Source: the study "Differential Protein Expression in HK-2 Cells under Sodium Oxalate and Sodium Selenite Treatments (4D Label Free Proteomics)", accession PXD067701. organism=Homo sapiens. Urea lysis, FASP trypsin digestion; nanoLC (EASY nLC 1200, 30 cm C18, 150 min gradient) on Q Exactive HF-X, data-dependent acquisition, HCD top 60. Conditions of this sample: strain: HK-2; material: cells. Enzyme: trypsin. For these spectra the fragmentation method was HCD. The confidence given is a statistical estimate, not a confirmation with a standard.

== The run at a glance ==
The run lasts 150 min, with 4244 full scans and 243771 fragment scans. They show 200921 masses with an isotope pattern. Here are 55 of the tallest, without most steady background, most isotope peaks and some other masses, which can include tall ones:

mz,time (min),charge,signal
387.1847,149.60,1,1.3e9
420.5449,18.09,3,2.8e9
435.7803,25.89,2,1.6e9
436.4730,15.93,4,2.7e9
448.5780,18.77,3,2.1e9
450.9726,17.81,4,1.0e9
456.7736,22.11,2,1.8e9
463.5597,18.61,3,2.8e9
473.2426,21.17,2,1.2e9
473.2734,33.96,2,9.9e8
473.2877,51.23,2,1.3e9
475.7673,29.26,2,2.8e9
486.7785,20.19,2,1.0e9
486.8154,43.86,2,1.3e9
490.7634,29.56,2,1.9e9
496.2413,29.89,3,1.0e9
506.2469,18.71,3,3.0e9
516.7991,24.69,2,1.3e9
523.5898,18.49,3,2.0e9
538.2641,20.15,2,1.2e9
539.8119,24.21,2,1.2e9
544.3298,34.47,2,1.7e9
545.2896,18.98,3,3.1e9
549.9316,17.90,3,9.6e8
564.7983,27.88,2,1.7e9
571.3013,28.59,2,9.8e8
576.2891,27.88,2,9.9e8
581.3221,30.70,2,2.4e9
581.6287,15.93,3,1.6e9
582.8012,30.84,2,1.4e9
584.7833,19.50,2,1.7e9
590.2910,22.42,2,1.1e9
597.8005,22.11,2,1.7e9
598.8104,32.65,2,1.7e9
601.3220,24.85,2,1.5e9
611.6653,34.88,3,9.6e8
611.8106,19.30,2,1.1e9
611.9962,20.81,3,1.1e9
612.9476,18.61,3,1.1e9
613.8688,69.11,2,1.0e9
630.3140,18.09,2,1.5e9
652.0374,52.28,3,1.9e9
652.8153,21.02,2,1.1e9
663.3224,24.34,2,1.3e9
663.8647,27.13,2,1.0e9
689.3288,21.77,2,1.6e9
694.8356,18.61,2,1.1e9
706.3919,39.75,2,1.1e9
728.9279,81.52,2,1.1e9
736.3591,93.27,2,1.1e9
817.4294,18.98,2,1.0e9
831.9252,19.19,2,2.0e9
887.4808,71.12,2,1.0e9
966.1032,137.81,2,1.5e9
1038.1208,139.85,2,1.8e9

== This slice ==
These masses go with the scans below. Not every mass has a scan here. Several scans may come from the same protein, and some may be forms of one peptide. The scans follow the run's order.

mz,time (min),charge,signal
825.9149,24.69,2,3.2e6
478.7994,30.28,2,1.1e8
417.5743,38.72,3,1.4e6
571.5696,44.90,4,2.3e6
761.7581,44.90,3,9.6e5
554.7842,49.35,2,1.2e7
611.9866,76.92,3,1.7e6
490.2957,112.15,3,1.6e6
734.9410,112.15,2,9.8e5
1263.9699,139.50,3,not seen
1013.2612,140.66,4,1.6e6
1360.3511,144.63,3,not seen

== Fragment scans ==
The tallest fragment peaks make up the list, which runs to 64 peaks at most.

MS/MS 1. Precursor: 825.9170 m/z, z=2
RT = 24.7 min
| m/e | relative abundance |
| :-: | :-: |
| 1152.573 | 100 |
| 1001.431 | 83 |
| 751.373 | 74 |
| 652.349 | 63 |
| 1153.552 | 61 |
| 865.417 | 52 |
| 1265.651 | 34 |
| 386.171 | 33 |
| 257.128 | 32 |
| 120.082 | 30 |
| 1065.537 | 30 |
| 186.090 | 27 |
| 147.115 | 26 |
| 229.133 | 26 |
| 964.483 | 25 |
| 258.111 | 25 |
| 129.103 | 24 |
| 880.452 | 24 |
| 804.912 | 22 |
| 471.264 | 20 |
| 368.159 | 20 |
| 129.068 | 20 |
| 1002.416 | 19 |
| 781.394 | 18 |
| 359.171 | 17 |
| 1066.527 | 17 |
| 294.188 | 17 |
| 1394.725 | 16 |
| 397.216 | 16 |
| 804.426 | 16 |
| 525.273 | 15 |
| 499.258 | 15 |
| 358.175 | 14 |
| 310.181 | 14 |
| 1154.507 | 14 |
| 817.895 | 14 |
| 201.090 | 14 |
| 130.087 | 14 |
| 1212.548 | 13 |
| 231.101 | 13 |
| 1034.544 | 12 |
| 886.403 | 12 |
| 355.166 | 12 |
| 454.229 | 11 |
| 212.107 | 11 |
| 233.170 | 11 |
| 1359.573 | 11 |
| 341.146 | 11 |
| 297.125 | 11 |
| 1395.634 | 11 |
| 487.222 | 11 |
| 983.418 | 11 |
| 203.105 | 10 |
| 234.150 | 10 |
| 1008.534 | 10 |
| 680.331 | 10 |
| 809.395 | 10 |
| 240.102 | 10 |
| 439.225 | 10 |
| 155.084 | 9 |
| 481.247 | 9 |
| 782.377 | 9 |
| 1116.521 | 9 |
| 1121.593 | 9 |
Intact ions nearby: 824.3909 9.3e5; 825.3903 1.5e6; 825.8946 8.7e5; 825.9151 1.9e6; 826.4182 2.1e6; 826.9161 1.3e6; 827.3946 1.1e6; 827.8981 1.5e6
Peptide call: GAGAEISTVNPEQYSK 0.99
Source protein: Phosphatidylinositol 5-phosphate 4-kinase type-2 alpha (PIP4K2A, P48426) (or a close relative)
Matched peaks: 147.115 is y1, 234.150 is y2, 397.216 is y3, 525.273 is y4, 751.373 is y6, 865.417 is y7, 964.483 is y8, 1065.537 is y9, 1152.573 is y10, 1265.651 is y11, 129.068 is b2, 186.090 is b3, 257.128 is b4, 386.171 is b5, 499.258 is b6, 129.103 is y1-H2O, 130.087 is y1-NH3, 368.159 is b5-H2O, 481.247 is b6-H2O, 229.133 is a4, 358.175 is a5, 471.264 is a6, 240.102 is int(GAE-H2O), 258.111 is int(GAE), 355.166 is int(PEQ)

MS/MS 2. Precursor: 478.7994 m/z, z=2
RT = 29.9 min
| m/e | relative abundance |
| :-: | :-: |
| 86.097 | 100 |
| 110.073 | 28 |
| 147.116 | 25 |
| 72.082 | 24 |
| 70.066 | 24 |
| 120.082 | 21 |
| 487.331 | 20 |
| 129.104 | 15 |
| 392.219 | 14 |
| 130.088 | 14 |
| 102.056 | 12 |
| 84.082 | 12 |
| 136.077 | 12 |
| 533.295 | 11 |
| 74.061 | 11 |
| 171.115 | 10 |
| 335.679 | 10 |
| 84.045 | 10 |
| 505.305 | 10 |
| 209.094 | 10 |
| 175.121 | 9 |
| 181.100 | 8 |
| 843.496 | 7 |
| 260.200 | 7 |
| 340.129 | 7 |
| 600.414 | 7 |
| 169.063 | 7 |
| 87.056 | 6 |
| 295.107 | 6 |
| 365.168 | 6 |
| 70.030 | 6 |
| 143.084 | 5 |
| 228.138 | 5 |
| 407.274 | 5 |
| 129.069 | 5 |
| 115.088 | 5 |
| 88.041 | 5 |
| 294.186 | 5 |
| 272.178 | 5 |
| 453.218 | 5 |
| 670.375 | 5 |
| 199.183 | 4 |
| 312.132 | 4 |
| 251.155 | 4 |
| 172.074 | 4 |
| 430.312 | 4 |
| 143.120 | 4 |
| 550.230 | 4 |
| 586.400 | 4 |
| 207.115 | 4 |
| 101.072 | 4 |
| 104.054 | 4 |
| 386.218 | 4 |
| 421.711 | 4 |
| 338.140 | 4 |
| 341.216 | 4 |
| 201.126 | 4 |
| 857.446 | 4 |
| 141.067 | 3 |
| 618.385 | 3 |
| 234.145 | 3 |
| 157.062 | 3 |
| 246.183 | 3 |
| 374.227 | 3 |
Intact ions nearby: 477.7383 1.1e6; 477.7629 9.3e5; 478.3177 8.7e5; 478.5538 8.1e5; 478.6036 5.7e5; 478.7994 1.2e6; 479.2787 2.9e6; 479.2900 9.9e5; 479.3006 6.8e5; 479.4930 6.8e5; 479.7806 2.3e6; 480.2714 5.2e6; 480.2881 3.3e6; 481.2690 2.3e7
Peptide call: LGAEAVGLVK 0.45
Source protein: Anoctamin-10 (ANO10, Q9NW15), if the peptide is right
Matched peaks: 246.183 is y2, 586.400 is y6, 843.496 is y9, 171.115 is b2, 129.104 is y1-H2O, 130.088 is y1-NH3, 143.120 is a2, 341.216 is int(AVGL), 72.082 is immonium V, 84.045 is immonium E-H2O, 84.082 is immonium K-NH3, 86.097 is immonium L/I, 102.056 is immonium E

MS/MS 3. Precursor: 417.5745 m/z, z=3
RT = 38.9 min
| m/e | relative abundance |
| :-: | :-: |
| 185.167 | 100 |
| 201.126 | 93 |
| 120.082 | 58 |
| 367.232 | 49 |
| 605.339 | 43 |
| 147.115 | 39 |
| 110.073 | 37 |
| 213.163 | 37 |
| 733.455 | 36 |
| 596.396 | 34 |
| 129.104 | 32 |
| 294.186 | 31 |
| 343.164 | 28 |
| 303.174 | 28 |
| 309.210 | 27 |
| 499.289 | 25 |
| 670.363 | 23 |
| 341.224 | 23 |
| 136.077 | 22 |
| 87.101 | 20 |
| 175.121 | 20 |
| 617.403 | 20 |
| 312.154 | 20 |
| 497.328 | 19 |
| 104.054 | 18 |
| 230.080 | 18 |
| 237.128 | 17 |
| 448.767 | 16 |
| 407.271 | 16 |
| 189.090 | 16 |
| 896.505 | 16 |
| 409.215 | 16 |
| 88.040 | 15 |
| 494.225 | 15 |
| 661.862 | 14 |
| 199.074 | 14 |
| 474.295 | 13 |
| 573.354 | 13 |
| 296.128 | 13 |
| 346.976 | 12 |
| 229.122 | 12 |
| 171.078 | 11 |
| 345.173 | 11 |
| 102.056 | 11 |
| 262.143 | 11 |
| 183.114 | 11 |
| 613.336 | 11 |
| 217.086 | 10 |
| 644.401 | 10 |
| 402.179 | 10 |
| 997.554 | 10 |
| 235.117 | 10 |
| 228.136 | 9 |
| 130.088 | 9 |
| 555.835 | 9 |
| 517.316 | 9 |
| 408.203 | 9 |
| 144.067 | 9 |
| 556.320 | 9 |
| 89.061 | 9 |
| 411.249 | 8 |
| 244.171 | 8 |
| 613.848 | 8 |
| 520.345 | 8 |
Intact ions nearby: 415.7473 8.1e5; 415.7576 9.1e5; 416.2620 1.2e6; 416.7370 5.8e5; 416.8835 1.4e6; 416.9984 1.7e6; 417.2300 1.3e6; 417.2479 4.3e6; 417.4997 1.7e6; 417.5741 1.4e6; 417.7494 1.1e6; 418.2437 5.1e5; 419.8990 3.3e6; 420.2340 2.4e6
Peptide call: HPQMIAVLVDK 0.90
Source protein: Nuclear cap-binding protein subunit 1 (NCBP1, Q09161)
Matched peaks: 147.115 is y1, 262.143 is y2, 474.295 is y4, 573.354 is y5, 644.401 is y6, 235.117 is b2, 494.225 is b4, 129.104 is y1-H2O, 130.088 is y1-NH3, 345.173 is b3-H2O, 88.040 is immonium D, 104.054 is immonium M, 110.073 is immonium H

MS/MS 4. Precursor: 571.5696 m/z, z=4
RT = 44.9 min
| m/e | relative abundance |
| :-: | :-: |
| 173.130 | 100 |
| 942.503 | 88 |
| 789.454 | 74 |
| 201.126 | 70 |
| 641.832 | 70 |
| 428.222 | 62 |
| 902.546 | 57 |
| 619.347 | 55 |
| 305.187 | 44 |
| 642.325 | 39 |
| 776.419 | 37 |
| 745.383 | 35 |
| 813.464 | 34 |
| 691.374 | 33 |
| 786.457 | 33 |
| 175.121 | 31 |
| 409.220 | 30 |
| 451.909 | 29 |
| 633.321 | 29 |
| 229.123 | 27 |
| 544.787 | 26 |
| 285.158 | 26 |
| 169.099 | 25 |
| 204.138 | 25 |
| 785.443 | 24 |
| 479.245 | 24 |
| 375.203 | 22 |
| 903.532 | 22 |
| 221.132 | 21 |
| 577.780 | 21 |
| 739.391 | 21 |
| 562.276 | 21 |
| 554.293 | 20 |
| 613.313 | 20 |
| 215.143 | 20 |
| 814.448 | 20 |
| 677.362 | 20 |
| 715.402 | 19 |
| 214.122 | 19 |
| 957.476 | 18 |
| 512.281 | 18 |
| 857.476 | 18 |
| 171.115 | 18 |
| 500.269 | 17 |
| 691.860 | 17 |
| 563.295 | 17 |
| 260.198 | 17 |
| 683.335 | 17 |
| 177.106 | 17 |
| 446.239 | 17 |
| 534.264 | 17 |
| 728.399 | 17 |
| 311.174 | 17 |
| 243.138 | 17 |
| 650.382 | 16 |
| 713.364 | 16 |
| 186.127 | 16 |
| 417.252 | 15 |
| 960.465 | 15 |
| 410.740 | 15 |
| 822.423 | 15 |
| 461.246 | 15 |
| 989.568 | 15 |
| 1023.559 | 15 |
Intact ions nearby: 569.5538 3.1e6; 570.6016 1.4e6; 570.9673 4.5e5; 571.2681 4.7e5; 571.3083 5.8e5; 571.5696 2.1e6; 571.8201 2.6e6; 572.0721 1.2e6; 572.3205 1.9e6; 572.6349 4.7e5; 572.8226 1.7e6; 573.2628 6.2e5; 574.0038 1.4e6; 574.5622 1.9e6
Peptide call: KFEEPRPGFHGVLGINSITGK 0.99
Source protein: Anoctamin-10 (ANO10, Q9NW15)
Matched peaks: 204.138 is y2, 305.187 is y3, 619.347 is y6, 789.454 is y8, 902.546 is y9, 534.264 is b4, 544.787 is b9 2+, 613.313 is b10 2+, 409.220 is b10 3+, 641.832 is b11 2+, 428.222 is b11 3+, 691.374 is b12 2+, 461.246 is b12 3+, 776.419 is b14 2+, 186.127 is y2-H2O, 201.126 is y4-NH3 2+, 715.402 is y7-NH3, 633.321 is b11-NH3 2+, 739.391 is b13-NH3 2+, 285.158 is int(GIN)

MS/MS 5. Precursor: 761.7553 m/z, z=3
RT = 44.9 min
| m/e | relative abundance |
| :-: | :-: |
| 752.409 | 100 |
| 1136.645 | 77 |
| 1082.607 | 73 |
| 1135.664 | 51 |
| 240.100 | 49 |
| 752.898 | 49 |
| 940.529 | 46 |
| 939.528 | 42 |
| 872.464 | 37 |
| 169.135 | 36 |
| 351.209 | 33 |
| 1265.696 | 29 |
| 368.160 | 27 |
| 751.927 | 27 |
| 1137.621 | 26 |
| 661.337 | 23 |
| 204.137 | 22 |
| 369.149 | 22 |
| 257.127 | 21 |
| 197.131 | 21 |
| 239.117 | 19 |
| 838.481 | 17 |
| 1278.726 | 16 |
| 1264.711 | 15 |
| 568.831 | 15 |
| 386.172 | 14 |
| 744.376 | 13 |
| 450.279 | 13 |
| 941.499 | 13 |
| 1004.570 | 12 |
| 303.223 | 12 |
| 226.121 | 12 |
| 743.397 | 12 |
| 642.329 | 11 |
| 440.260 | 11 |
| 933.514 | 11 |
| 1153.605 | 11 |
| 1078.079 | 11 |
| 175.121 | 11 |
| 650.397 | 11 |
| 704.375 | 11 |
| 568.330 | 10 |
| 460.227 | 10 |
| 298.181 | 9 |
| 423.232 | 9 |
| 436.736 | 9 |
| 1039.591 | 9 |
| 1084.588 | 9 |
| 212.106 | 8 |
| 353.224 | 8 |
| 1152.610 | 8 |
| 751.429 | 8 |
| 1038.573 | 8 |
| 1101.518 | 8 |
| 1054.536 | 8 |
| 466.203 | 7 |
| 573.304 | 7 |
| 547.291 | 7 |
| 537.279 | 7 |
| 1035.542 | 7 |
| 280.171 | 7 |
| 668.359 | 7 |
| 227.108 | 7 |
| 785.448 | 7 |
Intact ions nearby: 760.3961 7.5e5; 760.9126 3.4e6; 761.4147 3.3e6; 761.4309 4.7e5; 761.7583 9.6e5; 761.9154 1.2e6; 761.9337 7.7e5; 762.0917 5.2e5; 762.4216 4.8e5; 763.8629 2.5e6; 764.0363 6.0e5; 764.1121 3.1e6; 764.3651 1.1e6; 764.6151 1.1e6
Peptide call: KFEEPRPGFHGVLGINSITGK 0.60
Source protein: Anoctamin-10 (ANO10, Q9NW15), if the peptide is right
Matched peaks: 204.137 is y2, 1078.079 is y20 2+, 941.499 is b8

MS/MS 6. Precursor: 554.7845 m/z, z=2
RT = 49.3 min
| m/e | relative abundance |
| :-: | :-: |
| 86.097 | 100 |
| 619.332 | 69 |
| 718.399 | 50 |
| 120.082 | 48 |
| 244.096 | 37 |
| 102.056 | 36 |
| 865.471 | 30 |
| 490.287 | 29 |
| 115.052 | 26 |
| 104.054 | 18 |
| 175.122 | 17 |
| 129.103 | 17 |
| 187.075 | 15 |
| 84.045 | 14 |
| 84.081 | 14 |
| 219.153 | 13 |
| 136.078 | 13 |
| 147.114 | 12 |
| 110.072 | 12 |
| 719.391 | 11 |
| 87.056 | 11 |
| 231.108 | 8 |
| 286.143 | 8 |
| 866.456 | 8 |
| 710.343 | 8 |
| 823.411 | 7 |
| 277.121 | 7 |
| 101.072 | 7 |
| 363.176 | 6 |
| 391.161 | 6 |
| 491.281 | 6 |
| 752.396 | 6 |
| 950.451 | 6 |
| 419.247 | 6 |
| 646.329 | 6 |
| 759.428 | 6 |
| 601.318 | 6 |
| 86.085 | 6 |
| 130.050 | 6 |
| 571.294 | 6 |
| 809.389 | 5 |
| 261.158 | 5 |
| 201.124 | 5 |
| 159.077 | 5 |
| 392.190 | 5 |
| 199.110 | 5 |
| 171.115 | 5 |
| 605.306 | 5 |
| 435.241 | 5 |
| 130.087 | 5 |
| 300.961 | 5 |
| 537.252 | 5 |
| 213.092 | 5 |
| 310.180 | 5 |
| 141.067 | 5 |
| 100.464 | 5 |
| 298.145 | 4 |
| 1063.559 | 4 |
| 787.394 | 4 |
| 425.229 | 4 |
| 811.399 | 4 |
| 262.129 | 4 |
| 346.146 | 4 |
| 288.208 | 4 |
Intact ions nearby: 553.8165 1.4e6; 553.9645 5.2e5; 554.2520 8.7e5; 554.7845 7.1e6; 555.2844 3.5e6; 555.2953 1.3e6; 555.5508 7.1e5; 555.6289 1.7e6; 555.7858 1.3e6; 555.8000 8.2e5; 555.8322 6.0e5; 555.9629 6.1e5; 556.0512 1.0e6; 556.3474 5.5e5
Peptide call: GGEFVEAMIR 0.99
Source protein: Nuclear cap-binding protein subunit 1 (NCBP1, Q09161)
Matched peaks: 175.122 is y1, 288.208 is y2, 419.247 is y3, 490.287 is y4, 619.332 is y5, 718.399 is y6, 865.471 is y7, 115.052 is b2, 244.096 is b3, 391.161 is b4, 601.318 is y5-H2O, 87.056 is a2, 159.077 is int(GE-CO), 187.075 is int(GE), 277.121 is int(EF), 84.045 is immonium E-H2O, 86.097 is immonium L/I, 102.056 is immonium E, 104.054 is immonium M, 120.082 is immonium F

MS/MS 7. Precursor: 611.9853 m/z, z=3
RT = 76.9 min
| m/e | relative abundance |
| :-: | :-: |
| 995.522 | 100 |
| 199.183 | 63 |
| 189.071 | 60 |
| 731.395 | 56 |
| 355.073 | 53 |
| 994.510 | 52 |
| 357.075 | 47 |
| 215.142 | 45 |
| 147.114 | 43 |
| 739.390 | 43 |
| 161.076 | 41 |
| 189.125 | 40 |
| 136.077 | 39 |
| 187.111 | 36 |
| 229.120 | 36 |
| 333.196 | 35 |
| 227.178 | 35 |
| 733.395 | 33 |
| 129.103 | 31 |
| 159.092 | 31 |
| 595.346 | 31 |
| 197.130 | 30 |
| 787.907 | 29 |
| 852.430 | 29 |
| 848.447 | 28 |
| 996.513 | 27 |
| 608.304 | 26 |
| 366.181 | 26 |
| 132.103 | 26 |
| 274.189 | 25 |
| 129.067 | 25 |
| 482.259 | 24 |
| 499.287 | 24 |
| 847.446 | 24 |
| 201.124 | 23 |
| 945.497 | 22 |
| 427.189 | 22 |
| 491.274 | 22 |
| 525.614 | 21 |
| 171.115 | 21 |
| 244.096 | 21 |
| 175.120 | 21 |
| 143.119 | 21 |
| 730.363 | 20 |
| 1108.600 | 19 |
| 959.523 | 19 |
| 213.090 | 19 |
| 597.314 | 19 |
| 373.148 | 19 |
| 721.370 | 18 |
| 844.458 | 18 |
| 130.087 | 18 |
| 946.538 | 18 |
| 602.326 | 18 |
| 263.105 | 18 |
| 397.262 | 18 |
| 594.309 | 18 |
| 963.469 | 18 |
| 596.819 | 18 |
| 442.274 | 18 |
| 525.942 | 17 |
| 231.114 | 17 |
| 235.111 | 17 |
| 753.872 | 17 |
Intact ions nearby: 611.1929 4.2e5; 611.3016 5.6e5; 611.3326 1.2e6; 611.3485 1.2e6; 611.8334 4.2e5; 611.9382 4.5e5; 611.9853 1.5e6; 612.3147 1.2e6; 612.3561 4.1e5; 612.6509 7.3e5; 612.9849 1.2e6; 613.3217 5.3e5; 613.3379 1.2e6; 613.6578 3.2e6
Peptide call: GMAPN(deam)GLPNHIMAPVWK 0.65; else GMAPNGLPN(deam)HIMAPVWK 0.30
Source protein: General transcription factor 3C polypeptide 2 (GTF3C2, Q8WUA4)
Matched peaks for the leading candidate: 147.114 is y1, 333.196 is y2, 731.395 is y6, 491.274 is y8 2+, 596.819 is y10 2+, 739.390 is y13 2+, 787.907 is y14 2+, 525.614 is y14 3+, 189.071 is b2, 129.103 is y1-H2O, 130.087 is y1-NH3, 161.076 is a2, 159.092 is immonium W

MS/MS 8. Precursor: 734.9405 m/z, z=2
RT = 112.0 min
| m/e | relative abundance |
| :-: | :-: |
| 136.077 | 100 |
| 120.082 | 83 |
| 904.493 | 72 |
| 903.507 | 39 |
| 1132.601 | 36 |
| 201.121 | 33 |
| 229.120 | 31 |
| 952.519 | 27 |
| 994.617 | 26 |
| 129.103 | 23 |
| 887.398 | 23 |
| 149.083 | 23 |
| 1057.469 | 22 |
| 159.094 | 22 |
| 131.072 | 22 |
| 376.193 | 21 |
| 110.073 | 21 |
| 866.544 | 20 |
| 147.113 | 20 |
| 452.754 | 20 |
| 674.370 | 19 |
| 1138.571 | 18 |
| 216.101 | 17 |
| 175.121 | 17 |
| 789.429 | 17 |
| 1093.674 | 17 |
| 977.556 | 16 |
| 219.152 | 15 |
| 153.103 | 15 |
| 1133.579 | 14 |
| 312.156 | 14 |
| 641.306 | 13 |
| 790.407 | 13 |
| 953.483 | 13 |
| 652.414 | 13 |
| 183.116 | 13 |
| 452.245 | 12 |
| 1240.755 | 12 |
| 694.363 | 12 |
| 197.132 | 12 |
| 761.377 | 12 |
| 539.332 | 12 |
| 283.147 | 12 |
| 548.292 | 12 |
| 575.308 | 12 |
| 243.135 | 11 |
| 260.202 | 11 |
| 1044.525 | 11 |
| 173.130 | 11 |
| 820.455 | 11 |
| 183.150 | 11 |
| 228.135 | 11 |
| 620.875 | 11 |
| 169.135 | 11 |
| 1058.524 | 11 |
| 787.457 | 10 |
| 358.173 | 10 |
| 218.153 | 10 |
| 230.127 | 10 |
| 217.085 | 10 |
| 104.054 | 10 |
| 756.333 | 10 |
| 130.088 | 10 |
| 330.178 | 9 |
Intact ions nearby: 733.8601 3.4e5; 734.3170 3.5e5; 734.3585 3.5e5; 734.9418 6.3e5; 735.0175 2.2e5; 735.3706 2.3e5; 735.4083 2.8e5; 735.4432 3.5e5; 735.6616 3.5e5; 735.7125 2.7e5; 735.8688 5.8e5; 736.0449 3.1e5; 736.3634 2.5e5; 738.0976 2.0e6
Peptide call: EVFVQTLLHLAAK 0.99
Source protein: Nuclear cap-binding protein subunit 1 (NCBP1, Q09161)
Matched peaks: 147.113 is y1, 218.153 is y2, 539.332 is y5, 652.414 is y6, 866.544 is y8, 994.617 is y9, 1093.674 is y10, 1240.755 is y11, 620.875 is y11 2+, 229.120 is b2, 376.193 is b3, 129.103 is y1-H2O, 130.088 is y1-NH3, 358.173 is b3-H2O, 201.121 is a2, 110.073 is immonium H, 120.082 is immonium F

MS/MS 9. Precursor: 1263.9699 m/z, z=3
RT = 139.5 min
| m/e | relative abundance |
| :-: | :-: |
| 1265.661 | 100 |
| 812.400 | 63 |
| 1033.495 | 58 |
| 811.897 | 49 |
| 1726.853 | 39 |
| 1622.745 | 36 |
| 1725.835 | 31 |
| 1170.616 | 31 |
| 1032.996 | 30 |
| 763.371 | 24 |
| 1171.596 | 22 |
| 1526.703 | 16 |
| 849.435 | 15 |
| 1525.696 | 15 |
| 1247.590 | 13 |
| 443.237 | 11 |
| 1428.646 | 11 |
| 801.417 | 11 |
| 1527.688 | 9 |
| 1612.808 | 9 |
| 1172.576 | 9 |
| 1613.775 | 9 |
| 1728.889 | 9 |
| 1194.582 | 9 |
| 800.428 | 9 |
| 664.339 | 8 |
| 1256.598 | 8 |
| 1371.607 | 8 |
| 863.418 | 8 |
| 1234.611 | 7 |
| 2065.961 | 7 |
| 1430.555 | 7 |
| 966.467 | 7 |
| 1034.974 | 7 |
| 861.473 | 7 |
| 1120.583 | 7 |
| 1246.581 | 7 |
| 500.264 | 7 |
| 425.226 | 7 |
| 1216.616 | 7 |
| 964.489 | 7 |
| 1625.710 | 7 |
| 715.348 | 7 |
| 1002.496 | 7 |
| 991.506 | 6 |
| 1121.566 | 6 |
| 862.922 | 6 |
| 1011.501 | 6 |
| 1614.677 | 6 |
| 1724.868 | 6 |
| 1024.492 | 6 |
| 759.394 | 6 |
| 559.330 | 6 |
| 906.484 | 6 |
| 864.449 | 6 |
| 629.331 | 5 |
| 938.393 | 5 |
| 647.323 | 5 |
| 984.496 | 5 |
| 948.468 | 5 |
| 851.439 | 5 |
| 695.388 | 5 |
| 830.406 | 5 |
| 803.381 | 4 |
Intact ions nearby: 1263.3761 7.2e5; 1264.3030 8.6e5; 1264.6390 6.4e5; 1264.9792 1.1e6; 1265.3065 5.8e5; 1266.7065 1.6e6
Peptide call: LAFDSILC(cam)EALQHNLPPFTPPPHTEDSVYPMPR 0.60
Source protein: Nuclear cap-binding protein subunit 1 (NCBP1, Q09161), if the peptide is right
Matched peaks: 500.264 is y4, 849.435 is y7, 425.226 is y7 2+, 1428.646 is y12, 1525.696 is y13, 763.371 is y13 2+, 1622.745 is y14, 811.897 is y14 2+, 1032.996 is y18 2+, 1612.808 is b14, 1725.835 is b15, 803.381 is y14-NH3 2+, 1024.492 is y18-NH3 2+, 629.331 is b6-H2O, 1172.576 is b21-H2O 2+, 812.400 is y14 2+ 13C, 1033.495 is y18 2+ 13C, 1526.703 is y13 13C

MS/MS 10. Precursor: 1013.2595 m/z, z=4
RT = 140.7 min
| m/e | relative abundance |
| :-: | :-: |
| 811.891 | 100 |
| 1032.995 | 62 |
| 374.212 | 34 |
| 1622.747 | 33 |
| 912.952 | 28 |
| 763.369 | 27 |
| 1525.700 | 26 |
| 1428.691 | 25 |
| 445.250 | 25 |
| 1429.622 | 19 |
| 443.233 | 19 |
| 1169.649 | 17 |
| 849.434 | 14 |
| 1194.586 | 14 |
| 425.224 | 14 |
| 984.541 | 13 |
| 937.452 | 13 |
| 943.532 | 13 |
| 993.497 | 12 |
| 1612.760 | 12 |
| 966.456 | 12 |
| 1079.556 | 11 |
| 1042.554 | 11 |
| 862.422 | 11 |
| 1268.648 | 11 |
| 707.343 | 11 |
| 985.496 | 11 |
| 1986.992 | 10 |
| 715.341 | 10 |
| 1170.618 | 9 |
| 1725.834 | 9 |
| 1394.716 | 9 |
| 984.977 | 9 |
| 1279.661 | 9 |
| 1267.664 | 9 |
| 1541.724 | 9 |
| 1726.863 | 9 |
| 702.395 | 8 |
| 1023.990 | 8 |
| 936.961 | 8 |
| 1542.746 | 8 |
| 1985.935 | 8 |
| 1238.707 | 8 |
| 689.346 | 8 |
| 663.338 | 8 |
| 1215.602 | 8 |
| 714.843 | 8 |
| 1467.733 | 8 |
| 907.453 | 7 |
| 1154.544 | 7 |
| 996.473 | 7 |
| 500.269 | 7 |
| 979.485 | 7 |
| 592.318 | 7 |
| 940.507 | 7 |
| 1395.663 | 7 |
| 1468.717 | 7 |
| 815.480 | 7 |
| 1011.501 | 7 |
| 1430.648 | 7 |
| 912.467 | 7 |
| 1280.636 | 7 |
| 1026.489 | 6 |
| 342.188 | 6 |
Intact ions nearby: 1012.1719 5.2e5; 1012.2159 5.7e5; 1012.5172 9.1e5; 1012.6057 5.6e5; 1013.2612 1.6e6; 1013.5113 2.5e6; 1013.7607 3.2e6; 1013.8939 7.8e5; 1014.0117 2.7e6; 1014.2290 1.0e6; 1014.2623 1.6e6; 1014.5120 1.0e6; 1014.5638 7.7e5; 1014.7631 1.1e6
Peptide call: PYLAFDSILC(cam)EALQHNLPPFTPPPHTEDSVYPMPR 0.90
Source protein: Nuclear cap-binding protein subunit 1 (NCBP1, Q09161)
Matched peaks: 500.269 is y4, 663.338 is y5, 849.434 is y7, 425.224 is y7 2+, 714.843 is y12 2+, 1525.700 is y13, 763.369 is y13 2+, 1622.747 is y14, 811.891 is y14 2+, 862.422 is y15 2+, 1032.995 is y18 2+, 374.212 is b3, 445.250 is b4, 592.318 is b5, 707.343 is b6, 907.453 is b8, 936.961 is b16 2+, 993.497 is b17 2+, 1428.691 is b25 2+, 1023.990 is y18-H2O 2+, 689.346 is b6-H2O, 984.977 is b17-NH3 2+, 443.233 is int(PPFT), 715.341 is y12 2+ 13C

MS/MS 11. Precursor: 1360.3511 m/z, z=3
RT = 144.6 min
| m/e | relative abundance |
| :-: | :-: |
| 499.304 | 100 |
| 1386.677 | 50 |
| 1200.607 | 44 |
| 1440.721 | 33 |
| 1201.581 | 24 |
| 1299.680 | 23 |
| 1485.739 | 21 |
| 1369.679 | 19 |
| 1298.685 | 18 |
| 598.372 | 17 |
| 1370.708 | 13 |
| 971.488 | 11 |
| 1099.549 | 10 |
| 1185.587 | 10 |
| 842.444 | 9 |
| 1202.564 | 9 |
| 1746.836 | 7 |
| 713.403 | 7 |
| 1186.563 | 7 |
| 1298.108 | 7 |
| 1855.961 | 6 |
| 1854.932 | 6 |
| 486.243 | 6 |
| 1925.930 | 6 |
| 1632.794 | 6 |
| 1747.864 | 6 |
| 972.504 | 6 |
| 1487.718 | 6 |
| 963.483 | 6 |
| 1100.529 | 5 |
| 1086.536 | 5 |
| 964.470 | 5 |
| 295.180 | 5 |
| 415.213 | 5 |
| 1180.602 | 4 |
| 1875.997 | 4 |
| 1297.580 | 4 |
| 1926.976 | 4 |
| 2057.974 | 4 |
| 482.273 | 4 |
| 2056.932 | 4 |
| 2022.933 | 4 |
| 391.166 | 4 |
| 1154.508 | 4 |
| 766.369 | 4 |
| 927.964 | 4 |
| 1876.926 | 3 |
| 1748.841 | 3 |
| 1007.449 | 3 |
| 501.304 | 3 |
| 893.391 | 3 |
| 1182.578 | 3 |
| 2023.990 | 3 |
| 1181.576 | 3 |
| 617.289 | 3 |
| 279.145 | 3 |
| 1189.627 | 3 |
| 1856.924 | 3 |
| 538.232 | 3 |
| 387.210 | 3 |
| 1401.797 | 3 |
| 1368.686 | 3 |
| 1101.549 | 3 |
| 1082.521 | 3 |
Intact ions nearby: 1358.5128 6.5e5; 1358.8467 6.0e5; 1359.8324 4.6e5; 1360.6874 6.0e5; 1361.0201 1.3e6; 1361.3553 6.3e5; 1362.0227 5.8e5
Peptide call: FLSDLVNC(cam)HVIAAPSMVAMFENFVSVTQEEDVPQVR 0.90
Source protein: Nuclear cap-binding protein subunit 1 (NCBP1, Q09161)
Matched peaks: 499.304 is y4, 598.372 is y5, 713.403 is y6, 842.444 is y7, 971.488 is y8, 486.243 is y8 2+, 1099.549 is y9, 1200.607 is y10, 1299.680 is y11, 1386.677 is y12, 1485.739 is y13, 1632.794 is y14, 1746.836 is y15, 1185.587 is b10, 1369.679 is b12, 1440.721 is b13, 1854.932 is b17, 927.964 is b17 2+, 1925.930 is b18, 963.483 is b18 2+, 482.273 is y4-NH3, 1082.521 is y9-NH3, 1182.578 is y10-H2O, 1368.686 is y12-H2O, 538.232 is int(FENF)

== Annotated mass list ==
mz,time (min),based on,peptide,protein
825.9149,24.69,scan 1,GAGAEISTVNPEQYSK,PIP4K2A (or a close relative)
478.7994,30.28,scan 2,LGAEAVGLVK (only a guess),"ANO10, if the peptide is right"
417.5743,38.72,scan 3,HPQMIAVLVDK,NCBP1
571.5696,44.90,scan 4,KFEEPRPGFHGVLGINSITGK,ANO10
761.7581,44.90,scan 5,KFEEPRPGFHGVLGINSITGK (uncertain),"ANO10, if the peptide is right"
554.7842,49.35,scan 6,GGEFVEAMIR,NCBP1
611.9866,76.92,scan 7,GMAPN(deam)GLPNHIMAPVWK (site uncertain),GTF3C2
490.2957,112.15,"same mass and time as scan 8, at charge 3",EVFVQTLLHLAAK,NCBP1
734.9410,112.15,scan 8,EVFVQTLLHLAAK,NCBP1
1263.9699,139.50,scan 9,LAFDSILC(cam)EALQHNLPPFTPPPHTEDSVYPMPR (uncertain),"NCBP1, if the peptide is right"
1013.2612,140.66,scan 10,PYLAFDSILC(cam)EALQHNLPPFTPPPHTEDSVYPMPR,NCBP1
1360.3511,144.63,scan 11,FLSDLVNC(cam)HVIAAPSMVAMFENFVSVTQEEDVPQVR,NCBP1

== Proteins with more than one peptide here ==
- Scans 3, 6, 8, 10 and 11: 5 peptides of Nuclear cap-binding protein subunit 1 (NCBP1, Q09161). These scans cover residues 101-110, 130-165, 252-286, 545-557 and 597-607 of its 790 residues. Scan 9 may belong here too.